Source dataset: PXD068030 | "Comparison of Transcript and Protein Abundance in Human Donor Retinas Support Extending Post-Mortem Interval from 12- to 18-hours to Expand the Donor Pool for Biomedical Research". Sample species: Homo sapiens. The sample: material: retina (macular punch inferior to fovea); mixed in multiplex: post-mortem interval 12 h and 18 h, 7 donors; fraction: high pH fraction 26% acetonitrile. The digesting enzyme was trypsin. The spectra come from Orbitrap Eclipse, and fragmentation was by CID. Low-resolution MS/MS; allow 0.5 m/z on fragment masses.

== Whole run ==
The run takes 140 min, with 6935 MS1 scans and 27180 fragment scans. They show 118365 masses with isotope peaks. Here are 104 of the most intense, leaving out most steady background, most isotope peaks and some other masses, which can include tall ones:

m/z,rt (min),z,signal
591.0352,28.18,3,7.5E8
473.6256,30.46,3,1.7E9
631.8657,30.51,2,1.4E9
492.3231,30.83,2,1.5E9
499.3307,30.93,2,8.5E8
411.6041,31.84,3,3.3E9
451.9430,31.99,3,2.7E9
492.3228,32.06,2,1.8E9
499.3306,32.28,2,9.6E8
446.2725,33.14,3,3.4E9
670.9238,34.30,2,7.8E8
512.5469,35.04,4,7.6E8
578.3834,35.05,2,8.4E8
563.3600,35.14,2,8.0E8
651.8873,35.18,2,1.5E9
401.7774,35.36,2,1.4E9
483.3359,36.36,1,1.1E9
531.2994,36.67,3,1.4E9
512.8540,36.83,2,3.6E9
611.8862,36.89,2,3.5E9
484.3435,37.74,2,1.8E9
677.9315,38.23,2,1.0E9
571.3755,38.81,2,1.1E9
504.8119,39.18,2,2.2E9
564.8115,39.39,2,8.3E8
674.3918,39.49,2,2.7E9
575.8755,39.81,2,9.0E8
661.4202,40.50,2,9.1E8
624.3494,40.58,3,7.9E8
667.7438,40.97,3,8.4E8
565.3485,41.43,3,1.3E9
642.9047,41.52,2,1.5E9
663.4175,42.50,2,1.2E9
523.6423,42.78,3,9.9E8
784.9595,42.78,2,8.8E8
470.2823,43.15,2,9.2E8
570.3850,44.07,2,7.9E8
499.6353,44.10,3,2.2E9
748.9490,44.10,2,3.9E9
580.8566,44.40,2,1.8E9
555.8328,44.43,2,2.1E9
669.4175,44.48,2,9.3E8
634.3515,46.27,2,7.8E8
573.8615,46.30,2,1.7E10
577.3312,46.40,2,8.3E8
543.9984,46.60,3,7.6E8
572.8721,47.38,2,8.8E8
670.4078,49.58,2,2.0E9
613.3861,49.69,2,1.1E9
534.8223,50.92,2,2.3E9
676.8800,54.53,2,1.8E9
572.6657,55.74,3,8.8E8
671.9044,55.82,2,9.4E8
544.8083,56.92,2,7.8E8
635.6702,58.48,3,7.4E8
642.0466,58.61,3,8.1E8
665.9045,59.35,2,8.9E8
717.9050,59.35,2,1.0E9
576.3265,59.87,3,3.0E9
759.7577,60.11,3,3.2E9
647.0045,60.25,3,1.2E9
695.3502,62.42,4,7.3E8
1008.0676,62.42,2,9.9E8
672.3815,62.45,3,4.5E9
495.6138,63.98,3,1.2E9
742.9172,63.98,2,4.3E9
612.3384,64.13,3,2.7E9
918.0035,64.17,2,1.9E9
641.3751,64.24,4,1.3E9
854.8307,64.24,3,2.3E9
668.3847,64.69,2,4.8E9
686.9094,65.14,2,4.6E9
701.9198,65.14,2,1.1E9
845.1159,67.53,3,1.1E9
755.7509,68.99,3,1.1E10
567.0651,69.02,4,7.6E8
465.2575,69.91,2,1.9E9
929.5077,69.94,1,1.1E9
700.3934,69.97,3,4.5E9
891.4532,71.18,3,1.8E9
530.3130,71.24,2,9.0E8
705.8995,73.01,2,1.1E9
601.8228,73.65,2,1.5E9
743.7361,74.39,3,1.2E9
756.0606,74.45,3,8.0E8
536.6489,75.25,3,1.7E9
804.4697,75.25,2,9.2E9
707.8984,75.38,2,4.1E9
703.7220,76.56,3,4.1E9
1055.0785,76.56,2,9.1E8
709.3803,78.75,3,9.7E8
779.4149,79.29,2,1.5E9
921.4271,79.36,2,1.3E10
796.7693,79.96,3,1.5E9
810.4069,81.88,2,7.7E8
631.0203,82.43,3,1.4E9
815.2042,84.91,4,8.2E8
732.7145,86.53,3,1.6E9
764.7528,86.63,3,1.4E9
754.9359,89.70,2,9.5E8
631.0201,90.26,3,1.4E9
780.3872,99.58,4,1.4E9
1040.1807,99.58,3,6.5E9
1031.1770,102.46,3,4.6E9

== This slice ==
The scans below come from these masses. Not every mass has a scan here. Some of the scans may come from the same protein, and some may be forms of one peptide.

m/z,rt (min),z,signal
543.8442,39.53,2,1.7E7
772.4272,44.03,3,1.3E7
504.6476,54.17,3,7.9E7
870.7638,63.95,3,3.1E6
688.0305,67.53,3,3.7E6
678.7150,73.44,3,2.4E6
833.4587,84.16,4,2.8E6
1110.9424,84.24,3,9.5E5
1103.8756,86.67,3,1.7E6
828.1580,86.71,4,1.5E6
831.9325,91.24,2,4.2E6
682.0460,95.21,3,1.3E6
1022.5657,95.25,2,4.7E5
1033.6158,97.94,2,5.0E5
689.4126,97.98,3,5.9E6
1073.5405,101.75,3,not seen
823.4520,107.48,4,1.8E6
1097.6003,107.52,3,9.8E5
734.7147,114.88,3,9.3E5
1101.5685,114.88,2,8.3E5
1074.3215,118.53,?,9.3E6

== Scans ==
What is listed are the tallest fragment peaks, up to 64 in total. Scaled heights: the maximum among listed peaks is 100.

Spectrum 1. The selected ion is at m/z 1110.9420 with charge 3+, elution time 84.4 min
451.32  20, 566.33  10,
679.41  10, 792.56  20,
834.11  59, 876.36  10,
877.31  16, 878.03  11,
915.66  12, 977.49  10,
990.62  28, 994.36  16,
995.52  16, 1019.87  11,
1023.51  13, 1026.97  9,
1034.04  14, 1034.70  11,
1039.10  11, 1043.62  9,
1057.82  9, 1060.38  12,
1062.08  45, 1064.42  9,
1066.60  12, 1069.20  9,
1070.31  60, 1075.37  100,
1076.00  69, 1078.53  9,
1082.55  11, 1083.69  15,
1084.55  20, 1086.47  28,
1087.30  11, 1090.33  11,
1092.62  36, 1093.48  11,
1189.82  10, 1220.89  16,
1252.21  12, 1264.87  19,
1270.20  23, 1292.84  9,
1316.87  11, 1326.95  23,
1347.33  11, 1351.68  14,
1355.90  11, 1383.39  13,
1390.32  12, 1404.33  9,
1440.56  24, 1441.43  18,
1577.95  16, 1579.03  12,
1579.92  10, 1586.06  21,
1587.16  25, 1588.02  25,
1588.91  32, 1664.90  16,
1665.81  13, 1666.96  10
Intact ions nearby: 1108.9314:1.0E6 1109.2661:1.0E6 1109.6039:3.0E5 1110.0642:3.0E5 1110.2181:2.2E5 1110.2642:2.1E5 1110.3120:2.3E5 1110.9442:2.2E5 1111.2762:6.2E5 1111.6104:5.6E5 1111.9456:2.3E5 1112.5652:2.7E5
Hits:
#1 [+304.2071]-VSGDDVIEK[+304.2071]DSPESPFEVIIDK[+304.2071] (very high, 99%)
Protein: Reticulon-3 (RTN3, O95197)
Peak annotations: 834.11 = b10++ | 990.62 = b7 | 1326.95 = b19++ | 1270.20 = b18++ | 792.56 = y4 | 451.32 = y1 | 1264.87 = y8 | 1220.89 = b17++ | 1664.90 = y12 | 1577.95 = y11 | 1034.04 = b14++ | 1351.68 = y9 | 1383.39 = b20++ or y19-H2O++ | 1665.81 = y12 13C | 1579.03 = y11 13C | 1082.55 = b15++ | 679.41 = y3 | 566.33 = y2

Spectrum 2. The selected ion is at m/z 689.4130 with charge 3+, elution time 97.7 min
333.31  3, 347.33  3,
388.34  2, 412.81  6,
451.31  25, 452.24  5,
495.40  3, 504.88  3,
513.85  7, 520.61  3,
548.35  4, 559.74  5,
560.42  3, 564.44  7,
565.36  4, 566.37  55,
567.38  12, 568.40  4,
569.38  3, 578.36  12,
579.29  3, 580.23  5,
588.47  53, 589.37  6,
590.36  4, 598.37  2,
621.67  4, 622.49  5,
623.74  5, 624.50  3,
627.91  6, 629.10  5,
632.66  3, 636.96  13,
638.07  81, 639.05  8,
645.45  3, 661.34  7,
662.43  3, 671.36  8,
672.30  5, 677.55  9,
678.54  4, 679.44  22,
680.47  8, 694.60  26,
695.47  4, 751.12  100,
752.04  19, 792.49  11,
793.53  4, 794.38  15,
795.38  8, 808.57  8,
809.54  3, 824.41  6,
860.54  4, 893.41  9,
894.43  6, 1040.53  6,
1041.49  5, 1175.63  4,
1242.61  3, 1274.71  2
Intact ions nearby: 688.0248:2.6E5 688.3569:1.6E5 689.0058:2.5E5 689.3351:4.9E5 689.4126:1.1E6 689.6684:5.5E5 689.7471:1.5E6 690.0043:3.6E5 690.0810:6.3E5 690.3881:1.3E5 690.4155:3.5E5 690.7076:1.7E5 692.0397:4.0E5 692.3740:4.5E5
Hits:
#1 [+304.2071]-ILTDIEEGVLIDK[+304.2071] (very high, 99%)
Protein: Oxygen-regulated protein 1 (RP1, P56715)
Peak annotations: 751.12 = b11++ | 638.07 = b9++ | 566.37 = y2 | 588.47 = b8++ | 694.60 = b10++ | 451.31 = y1 | 679.44 = y3 | 567.38 = y2 13C | 792.49 = y4 | 808.57 = b12++ | 680.47 = y3 13C | 452.24 = y1 13C | 793.53 = y4 13C | 548.35 = y2-H2O | 1175.63 = b8 | 860.54 = b5 | 495.40 = b6++ | 1274.71 = b9

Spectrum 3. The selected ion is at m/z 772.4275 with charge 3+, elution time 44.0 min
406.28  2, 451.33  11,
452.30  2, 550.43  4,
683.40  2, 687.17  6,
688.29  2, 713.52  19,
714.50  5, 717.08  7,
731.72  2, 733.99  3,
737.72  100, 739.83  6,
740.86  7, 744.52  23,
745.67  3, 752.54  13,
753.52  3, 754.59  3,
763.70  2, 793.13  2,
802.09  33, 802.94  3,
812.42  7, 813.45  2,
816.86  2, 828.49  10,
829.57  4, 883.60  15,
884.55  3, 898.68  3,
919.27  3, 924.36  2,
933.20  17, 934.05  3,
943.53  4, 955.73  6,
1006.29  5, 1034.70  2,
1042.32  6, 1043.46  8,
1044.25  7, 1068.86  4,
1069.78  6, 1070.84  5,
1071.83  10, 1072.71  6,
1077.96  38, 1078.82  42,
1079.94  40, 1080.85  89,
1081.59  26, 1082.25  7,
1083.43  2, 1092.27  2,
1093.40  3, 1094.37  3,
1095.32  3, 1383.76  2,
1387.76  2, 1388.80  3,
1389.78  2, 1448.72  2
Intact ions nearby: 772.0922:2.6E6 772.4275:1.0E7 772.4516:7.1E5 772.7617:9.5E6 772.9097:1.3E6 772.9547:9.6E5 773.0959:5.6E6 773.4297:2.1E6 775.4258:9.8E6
Hits:
#1 [+304.2071]-TNYEAGK[+304.2071]DDYVK[+304.2071] (very high, 99%)
Protein: Glutathione S-transferase P (GSTP1, P09211)
Peak annotations: 802.09 = b9++ | 744.52 = b8++ | 713.52 = y3 | 933.20 = b11++ | 883.60 = b10++ or b5 | 752.54 = y8++ | 451.33 = y1 | 828.49 = y4 | 812.42 = b4 | 717.08 = y7++ | 955.73 = y11++ | 714.50 = y3 13C | 550.43 = y2 | 829.57 = y4 13C | 943.53 = y5 | 898.68 = y10++ | 683.40 = b3 | 452.30 = y1 13C | 813.45 = b4 13C | 406.28 = b1

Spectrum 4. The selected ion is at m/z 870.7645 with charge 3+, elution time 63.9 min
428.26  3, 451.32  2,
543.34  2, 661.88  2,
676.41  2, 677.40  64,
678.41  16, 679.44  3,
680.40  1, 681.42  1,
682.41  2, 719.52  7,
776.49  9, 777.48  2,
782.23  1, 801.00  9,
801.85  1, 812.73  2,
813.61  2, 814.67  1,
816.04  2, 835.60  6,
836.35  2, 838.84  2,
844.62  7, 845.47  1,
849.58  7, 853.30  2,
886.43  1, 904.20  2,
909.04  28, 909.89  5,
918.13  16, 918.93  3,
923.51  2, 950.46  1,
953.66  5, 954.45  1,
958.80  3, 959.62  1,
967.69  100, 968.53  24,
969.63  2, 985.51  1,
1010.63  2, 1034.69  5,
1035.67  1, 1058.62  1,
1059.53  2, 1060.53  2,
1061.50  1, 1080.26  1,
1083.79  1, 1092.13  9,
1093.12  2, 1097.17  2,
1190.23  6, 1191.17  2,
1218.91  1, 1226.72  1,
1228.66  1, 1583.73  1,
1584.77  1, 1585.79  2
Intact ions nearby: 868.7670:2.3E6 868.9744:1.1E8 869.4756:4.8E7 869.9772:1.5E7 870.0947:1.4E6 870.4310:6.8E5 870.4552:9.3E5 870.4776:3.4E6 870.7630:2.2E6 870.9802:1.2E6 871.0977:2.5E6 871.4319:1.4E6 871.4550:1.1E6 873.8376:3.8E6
Hits:
#1 [+304.2071]-THNNDC[+57.0215]YLDYSFVPEK[+304.2071] (very high, 99%)
Protein: Oxygen-regulated protein 1 (RP1, P56715)
Peak annotations: 967.69 = b13++ | 677.40 = y3 | 909.04 = b12-H2O++ | 918.13 = b12++ | 678.41 = y3 13C | 776.49 = y4 | 801.00 = b10++ | 844.62 = b11++ | 719.52 = b9++ | 835.60 = b11-H2O++ | 1034.69 = y14++ | 923.51 = y5 | 1010.63 = y6 | 777.48 = y4 13C | 451.32 = y1

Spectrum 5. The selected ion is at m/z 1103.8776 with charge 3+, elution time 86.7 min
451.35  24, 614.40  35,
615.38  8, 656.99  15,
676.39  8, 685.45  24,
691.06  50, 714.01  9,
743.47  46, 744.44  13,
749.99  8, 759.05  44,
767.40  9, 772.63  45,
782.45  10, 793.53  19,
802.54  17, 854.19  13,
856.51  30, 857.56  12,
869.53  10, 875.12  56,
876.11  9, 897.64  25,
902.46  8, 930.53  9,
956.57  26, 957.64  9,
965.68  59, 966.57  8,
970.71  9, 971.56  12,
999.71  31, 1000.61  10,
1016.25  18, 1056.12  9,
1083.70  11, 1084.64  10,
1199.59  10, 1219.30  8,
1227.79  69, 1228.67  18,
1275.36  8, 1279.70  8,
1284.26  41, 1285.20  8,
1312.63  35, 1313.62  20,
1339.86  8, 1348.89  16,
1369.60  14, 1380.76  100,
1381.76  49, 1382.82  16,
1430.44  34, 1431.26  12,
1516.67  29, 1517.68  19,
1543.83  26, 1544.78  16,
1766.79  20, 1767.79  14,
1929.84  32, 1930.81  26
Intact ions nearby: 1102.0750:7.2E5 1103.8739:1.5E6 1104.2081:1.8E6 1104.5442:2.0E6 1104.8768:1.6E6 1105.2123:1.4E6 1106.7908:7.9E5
Hits:
#1 [+304.2071]-SC[+57.0215]ETSSQDLGFSYYPAENLIEYK[+304.2071] (very high, 99%)
Protein: PHD finger protein 10 (PHF10, Q8WUB8)
Peak annotations: 1380.76 = y9 | 1227.79 = b19++ | 965.68 = b14++ | 875.12 = b13-H2O++ | 691.06 = y9++ | 1381.76 = y9 13C | 743.47 = y3 | 772.63 = y10++ | 759.05 = b11++ | 1284.26 = b20++ | 614.40 = y2 | 1312.63 = b9 | 1430.44 = b22++ | 1929.84 = b14 | 999.71 = y14++ | 856.51 = y4 | 1516.67 = b11 | 956.57 = b14-H2O++ or b6 | 1930.81 = b14 13C | 1543.83 = y10 | 897.64 = y12++ | 451.35 = y1 | 685.45 = b10++ | 1766.79 = b13 | 1313.62 = b9 13C | 1517.68 = b11 13C | 793.53 = b12-H2O++ | 802.54 = b12++ | 1544.78 = y10 13C | 1348.89 = b21++ | 656.99 = b9++ | 1369.60 = b10 | 1767.79 = b13 13C | 744.44 = y3 13C | 854.19 = y11++ | 857.56 = y4 13C | 1083.70 = y6 | 869.53 = b5 | 782.45 = b4 | 1199.59 = b8 | 1056.12 = y15++ | 1275.36 = b20-H2O++ | 749.99 = b11-H2O++ | 1339.86 = b21-H2O++ | 615.38 = y2 13C

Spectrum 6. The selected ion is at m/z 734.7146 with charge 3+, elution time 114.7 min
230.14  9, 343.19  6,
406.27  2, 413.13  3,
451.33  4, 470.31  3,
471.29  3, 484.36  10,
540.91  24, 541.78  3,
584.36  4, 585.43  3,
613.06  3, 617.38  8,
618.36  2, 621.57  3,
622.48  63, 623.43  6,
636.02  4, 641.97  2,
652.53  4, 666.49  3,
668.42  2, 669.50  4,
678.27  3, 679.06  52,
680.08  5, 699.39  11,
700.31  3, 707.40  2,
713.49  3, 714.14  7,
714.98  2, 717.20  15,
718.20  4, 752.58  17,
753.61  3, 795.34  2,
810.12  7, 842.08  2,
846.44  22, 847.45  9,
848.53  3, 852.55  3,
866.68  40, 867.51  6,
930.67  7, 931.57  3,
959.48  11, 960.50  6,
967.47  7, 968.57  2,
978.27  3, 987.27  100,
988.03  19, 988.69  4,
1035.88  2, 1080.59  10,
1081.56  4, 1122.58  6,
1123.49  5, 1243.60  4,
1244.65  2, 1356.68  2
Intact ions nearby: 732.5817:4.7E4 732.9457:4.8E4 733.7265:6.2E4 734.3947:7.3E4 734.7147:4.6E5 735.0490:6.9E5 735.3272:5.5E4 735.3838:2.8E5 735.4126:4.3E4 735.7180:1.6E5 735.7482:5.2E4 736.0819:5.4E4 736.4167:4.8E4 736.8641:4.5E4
Hits:
#1 [+304.2071]-TPYEDGLYLFDIQLPN (high, 90%)
Protein: (E3-independent) E2 ubiquitin-conjugating enzyme (UBE2O, Q9C0C9)
Peak annotations: 987.27 = b14++ | 622.48 = b8++ | 679.06 = b9++ | 866.68 = b12++ | 540.91 = b7++ | 846.44 = y7 | 752.58 = b10++ | 699.39 = y6 | 959.48 = y8 | 484.36 = b6++ | 1080.59 = b7 | 230.14 = y2 | 847.45 = y7 13C | 967.47 = b6 | 810.12 = b11++ | 930.67 = b13++ | 960.50 = y8 13C | 1122.58 = y9 | 343.19 = y3 | 1123.49 = y9 13C | 584.36 = y5 | 1081.56 = b7 13C | 1243.60 = b8 | 700.31 = y6 13C | 666.49 = b3 | 795.34 = b4 | 968.57 = b6 13C | 1244.65 = b8 13C | 406.27 = b1 | 1356.68 = b9

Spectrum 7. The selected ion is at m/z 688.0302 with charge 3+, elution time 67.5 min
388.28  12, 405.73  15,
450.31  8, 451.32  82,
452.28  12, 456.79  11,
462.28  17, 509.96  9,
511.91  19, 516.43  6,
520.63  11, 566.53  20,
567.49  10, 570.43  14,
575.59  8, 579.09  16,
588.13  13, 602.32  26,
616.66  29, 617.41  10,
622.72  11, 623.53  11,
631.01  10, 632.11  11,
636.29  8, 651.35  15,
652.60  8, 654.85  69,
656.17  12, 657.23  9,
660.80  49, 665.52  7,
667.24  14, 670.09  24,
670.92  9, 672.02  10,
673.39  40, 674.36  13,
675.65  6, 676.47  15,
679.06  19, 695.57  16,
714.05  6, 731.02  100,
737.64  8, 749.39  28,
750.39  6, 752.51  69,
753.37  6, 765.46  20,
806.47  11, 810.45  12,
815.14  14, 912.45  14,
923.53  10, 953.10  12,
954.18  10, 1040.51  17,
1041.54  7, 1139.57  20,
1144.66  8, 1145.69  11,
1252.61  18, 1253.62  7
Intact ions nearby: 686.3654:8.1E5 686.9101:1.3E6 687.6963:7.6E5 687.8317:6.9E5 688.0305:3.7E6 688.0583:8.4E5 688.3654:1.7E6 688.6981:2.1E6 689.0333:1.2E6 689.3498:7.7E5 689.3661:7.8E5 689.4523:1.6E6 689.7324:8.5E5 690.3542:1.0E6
Hits:
#1 [+304.2071]-DSELYQVLHAC[+47.9847]K[+304.2071] (high, 90%)
Protein: Dihydropyrimidinase-related protein 5 (DPYSL5, Q9BPU6)
Peak annotations: 731.02 = b10++ | 451.32 = y1 | 673.39 = y3 | 749.39 = b4 | 602.32 = y2 | 1139.57 = b7 | 511.91 = y6++ or b6-H2O++ | 1252.61 = b8 | 1040.51 = b6 | 462.28 = y5++ | 695.57 = b9++ | 405.73 = y4++ | 570.43 = b7++ | 912.45 = b5 | 674.36 = y3 13C | 810.45 = y4 | 452.28 = y1 13C | 806.47 = b11++ | 923.53 = y5 | 636.29 = b3 | 1041.54 = b6 13C | 1253.62 = b8 13C | 714.05 = y9++ | 750.39 = b4 13C

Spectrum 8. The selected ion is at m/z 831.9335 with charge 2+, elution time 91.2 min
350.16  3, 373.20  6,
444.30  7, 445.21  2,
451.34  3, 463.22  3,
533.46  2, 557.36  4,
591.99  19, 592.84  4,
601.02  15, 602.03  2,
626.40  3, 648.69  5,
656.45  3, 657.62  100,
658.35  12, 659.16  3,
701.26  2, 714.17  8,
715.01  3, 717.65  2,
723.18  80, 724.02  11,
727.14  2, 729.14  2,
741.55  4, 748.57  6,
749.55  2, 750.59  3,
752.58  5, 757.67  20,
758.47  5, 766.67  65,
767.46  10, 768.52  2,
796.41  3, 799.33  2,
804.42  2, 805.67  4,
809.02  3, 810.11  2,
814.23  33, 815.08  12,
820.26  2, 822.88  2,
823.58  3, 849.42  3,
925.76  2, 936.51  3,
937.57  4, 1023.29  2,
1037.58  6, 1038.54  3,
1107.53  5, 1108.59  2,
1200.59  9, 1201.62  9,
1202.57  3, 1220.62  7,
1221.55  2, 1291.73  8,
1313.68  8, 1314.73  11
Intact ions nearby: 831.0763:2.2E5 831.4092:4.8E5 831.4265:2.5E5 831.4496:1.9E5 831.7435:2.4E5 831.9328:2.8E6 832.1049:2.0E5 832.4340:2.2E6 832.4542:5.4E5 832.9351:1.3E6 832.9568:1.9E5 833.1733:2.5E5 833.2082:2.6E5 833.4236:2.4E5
Hits:
#1 [+304.2071]-LDTNTSTYLMSL (high, 90%)
Protein: Dihydropyrimidinase-related protein 5 (DPYSL5, Q9BPU6)
Peak annotations: 814.23 = y7 | 815.08 = y7 13C | 1200.59 = b8 | 1313.68 = b9 | 1037.58 = b7 | 463.22 = y4 | 350.16 = y3 | 936.51 = b6 | 626.40 = y5 | 849.42 = b5 | 1038.54 = b7 13C | 796.41 = y7-H2O | 822.88 = prec-H2O++

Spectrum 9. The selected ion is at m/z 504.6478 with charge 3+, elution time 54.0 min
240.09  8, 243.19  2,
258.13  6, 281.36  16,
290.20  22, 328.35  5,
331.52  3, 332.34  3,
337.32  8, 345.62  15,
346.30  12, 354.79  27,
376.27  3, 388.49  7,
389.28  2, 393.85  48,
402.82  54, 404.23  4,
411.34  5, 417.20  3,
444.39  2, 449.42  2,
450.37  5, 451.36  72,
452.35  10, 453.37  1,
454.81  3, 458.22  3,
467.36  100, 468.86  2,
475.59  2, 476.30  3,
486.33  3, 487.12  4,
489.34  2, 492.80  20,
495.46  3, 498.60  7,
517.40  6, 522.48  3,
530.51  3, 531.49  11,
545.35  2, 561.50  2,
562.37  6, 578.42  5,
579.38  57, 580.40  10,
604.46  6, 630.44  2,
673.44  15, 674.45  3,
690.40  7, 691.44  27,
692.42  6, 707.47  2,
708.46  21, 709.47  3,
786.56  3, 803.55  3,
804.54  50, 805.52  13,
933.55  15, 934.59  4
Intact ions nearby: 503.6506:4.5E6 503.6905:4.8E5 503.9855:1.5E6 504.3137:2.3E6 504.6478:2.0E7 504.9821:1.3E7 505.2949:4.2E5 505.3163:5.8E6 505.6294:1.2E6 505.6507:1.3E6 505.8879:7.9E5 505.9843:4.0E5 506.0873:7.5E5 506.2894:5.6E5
Hits:
#1 [+304.2071]-VISSIEQK[+304.2071] (moderate, 80%)
#2 [+304.2071]-VLSSIEQK[+304.2071] (very low, 20%)
The I/L forms fit the peaks equally well.
Protein: 14-3-3 protein beta/alpha (YWHAB, P31946) (or a close relative)
Peak annotations (top candidate): 467.36 = b6++ | 451.36 = y1 | 579.38 = y2 | 402.82 = b5++ | 804.54 = b5 | 393.85 = b5-H2O++ | 691.44 = b4 | 354.79 = y3++ | 290.20 = y2++ | 708.46 = y3 | 673.44 = b4-H2O | 933.55 = b6 | 805.52 = b5 13C | 346.30 = b4++ | 531.49 = b7++ | 452.35 = y1 13C | 580.40 = y2 13C | 337.32 = b4-H2O++ | 690.40 = y3-H2O | 562.37 = y2-NH3 | 692.42 = b4 13C | 517.40 = b2 | 604.46 = b3 | 411.34 = y4++ | 934.59 = b6 13C | 404.23 = b1 | 674.45 = b4-H2O 13C | 454.81 = y5++ | 376.27 = a1 | 709.47 = y3 13C | 803.55 = y4-H2O | 786.56 = b5-H2O

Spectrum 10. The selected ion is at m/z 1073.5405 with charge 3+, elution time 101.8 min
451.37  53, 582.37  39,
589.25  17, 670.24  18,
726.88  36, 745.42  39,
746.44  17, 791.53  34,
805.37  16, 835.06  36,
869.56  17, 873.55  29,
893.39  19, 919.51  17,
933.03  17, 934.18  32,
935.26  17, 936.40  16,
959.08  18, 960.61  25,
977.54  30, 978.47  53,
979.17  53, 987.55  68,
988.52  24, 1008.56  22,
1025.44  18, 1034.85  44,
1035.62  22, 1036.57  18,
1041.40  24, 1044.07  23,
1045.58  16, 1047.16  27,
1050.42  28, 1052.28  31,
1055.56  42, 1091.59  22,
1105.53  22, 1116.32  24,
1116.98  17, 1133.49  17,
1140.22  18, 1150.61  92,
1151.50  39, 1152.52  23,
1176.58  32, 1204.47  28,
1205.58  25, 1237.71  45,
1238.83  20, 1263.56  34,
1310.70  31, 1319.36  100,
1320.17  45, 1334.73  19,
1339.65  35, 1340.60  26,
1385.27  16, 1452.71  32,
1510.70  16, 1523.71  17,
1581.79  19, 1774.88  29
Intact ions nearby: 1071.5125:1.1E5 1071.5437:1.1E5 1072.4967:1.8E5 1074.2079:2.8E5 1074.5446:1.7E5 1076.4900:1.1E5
Hits:
#1 [+304.2071]-EEIETAQAYLESSEALYNQYMK[+304.2071] (very high, 99%)
Protein: KIF-binding protein (KIFBP, Q96EK5)
Peak annotations: 1319.36 = b20++ | 1150.61 = y6 | 987.55 = y5 | 978.47 = b15++ | 451.37 = y1 | 1237.71 = b19++ | 1034.85 = b16++ | 745.42 = y3 | 582.37 = y2 | 1151.50 = y6 13C | 835.06 = b12++ | 1339.65 = b9 | 791.53 = b11++ | 1263.56 = y7 | 1452.71 = b10 | 934.18 = b14-H2O++ | 1176.58 = b8 | 977.54 = b6 | 873.55 = y4 | 1340.60 = b9 13C | 988.52 = y5 13C | 1105.53 = b7 | 1334.73 = y8 | 1581.79 = b11 | 1133.49 = y6-NH3 | 746.44 = y3 13C | 869.56 = b13-H2O++ | 1116.98 = b17++ | 805.37 = b4

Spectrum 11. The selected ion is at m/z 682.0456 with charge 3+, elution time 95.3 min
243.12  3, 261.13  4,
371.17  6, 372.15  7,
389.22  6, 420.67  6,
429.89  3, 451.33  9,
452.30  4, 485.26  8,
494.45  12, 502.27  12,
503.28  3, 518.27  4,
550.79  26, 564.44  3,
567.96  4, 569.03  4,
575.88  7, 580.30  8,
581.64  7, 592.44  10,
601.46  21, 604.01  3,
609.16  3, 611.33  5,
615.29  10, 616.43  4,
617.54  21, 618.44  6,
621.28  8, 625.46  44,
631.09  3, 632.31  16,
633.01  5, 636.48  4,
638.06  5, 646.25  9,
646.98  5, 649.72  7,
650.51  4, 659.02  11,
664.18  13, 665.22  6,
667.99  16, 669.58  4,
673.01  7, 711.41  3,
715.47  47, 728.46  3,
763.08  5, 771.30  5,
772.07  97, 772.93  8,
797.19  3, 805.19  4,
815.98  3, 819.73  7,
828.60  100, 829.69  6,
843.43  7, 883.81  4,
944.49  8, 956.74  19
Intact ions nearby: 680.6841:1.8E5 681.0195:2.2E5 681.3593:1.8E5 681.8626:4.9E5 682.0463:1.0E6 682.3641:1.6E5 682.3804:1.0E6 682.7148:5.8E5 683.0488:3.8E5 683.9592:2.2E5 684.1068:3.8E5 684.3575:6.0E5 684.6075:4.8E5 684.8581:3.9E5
Hits:
#1 [+304.2071]-APVNTAELTDLLIQQN (high, 90%)
Protein: BRCA2 and CDKN1A-interacting protein (BCCIP, Q9P287)
Peak annotations: 828.60 = b13++ | 772.07 = b12++ | 715.47 = b11++ | 550.79 = b8++ | 601.46 = b9++ | 956.74 = b15++ | 494.45 = b7++ | 502.27 = y4 | 659.02 = b10++ | 615.29 = y5 | 592.44 = b9-H2O++ | 944.49 = y8 | 843.43 = y7 | 389.22 = y3 | 371.17 = y3-H2O | 261.13 = y2 | 616.43 = y5 13C | 728.46 = y6 | 503.28 = y4 13C

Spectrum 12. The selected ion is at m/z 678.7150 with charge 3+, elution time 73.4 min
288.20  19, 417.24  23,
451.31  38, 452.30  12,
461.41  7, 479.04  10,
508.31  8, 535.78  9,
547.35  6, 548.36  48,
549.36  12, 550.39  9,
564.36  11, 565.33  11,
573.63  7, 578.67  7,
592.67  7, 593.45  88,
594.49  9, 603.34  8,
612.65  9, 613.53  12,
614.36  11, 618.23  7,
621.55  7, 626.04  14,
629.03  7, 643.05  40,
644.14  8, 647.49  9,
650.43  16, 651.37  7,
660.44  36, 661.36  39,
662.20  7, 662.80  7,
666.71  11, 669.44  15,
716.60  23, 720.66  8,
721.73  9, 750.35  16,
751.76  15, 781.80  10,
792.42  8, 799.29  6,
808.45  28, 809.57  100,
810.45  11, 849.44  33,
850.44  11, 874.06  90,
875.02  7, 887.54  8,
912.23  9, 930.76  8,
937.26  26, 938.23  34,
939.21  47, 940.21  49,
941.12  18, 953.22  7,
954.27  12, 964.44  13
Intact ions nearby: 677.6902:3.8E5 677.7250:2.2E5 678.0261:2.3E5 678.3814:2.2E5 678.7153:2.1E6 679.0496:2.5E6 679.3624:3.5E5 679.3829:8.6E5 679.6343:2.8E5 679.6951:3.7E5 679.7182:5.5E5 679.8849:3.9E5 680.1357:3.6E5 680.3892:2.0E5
Hits:
#1 [+304.2071]-RPVNVSLDVFADEIR (very high, 99%)
Protein: Potassium voltage-gated channel subfamily A member 5 (KCNA5, P22460)
Peak annotations: 809.57 = b12++ | 874.06 = b13++ | 593.45 = b8++ | 643.05 = b9++ | 849.44 = y7 | 716.60 = b10++ | 417.24 = y3 | 288.20 = y2 | 750.35 = y6 | 964.44 = y8 | 850.44 = y7 13C | 535.78 = b7++ | 603.34 = y5 | 930.76 = b14++ | 461.41 = b1

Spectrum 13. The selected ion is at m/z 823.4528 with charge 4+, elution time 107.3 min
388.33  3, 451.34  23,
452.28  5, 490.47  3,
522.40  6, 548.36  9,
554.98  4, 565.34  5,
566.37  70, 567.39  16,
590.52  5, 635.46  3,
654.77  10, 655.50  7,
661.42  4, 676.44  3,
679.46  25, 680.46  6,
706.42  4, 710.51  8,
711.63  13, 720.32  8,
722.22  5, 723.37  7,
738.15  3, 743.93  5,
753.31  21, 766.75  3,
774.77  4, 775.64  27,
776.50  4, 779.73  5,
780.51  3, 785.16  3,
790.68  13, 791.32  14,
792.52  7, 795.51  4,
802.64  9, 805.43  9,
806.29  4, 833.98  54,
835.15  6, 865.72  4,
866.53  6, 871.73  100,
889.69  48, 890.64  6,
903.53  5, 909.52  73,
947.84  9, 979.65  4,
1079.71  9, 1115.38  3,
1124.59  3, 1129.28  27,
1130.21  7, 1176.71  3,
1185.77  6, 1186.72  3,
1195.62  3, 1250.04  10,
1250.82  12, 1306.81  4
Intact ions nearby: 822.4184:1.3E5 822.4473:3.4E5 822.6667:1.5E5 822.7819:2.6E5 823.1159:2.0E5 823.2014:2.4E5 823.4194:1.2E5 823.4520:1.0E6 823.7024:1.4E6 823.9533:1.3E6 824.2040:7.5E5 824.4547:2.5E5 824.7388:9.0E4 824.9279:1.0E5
Hits:
#1 [+304.2071]-EK[+304.2071]IEAELQDIC[+47.9847]NDVLELLDK[+304.2071] (high, 85%)
#2 something else (very low, 15%)
Protein: 14-3-3 protein beta/alpha (YWHAB, P31946)
Peak annotations: 871.73 = y12++ | 566.37 = y2 | 889.69 = b10++ | 1129.28 = b14++ | 775.64 = b8++ or y4-NH3 | 679.46 = y3 | 451.34 = y1 | 567.39 = y2 13C | 711.63 = b7++ | 1250.04 = b16++ | 654.77 = b6++ | 548.36 = y2-H2O | 1079.71 = b13++ | 866.53 = b2 | 680.46 = y3 13C | 1185.77 = b15++ | 452.28 = y1 13C | 903.53 = y5-H2O | 661.42 = y3-H2O | 979.65 = b3 | 1306.81 = b17++

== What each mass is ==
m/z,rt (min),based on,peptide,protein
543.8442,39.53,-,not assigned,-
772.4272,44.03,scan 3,[+304.2071]-TNYEAGK[+304.2071]DDYVK[+304.2071],GSTP1
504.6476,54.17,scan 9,[+304.2071]-VISSIEQK[+304.2071] (I or L uncertain),YWHAB (or a close relative)
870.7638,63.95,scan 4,[+304.2071]-THNNDC[+57.0215]YLDYSFVPEK[+304.2071],RP1
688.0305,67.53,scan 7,[+304.2071]-DSELYQVLHAC[+47.9847]K[+304.2071],DPYSL5
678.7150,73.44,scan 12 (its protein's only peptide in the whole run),[+304.2071]-RPVNVSLDVFADEIR,KCNA5 (rests on one peptide)
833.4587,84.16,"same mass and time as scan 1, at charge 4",[+304.2071]-VSGDDVIEK[+304.2071]DSPESPFEVIIDK[+304.2071],RTN3
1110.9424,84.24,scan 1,[+304.2071]-VSGDDVIEK[+304.2071]DSPESPFEVIIDK[+304.2071],RTN3
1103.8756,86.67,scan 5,[+304.2071]-SC[+57.0215]ETSSQDLGFSYYPAENLIEYK[+304.2071],PHF10
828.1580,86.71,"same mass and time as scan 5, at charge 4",[+304.2071]-SC[+57.0215]ETSSQDLGFSYYPAENLIEYK[+304.2071],PHF10
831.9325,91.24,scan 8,[+304.2071]-LDTNTSTYLMSL,DPYSL5
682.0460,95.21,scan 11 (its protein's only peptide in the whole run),[+304.2071]-APVNTAELTDLLIQQN,BCCIP (rests on one peptide)
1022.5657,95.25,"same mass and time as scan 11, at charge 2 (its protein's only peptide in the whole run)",[+304.2071]-APVNTAELTDLLIQQN,BCCIP (rests on one peptide)
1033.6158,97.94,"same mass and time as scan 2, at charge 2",[+304.2071]-ILTDIEEGVLIDK[+304.2071],RP1
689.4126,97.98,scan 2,[+304.2071]-ILTDIEEGVLIDK[+304.2071],RP1
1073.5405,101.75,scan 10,[+304.2071]-EEIETAQAYLESSEALYNQYMK[+304.2071],KIFBP
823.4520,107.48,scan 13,[+304.2071]-EK[+304.2071]IEAELQDIC[+47.9847]NDVLELLDK[+304.2071],YWHAB
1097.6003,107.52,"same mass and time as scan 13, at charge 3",[+304.2071]-EK[+304.2071]IEAELQDIC[+47.9847]NDVLELLDK[+304.2071],YWHAB
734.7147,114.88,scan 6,[+304.2071]-TPYEDGLYLFDIQLPN,UBE2O
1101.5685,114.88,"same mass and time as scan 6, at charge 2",[+304.2071]-TPYEDGLYLFDIQLPN,UBE2O
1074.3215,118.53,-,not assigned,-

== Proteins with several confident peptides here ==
- Scans 2 and 4: 2 peptides of Oxygen-regulated protein 1 (RP1, P56715). These scans cover residues 283-298 and 1731-1743 of its 2156 residues.
- Scans 7 and 8: 2 peptides of Dihydropyrimidinase-related protein 5 (DPYSL5, Q9BPU6). These scans cover residues 171-182 and 302-313 of its 564 residues.
- Scans 9 and 13: 2 peptides of 14-3-3 protein beta/alpha (YWHAB, P31946). These scans cover residues 63-70 and 86-105 of its 246 residues. 1 of the peptides could also come from a close relative.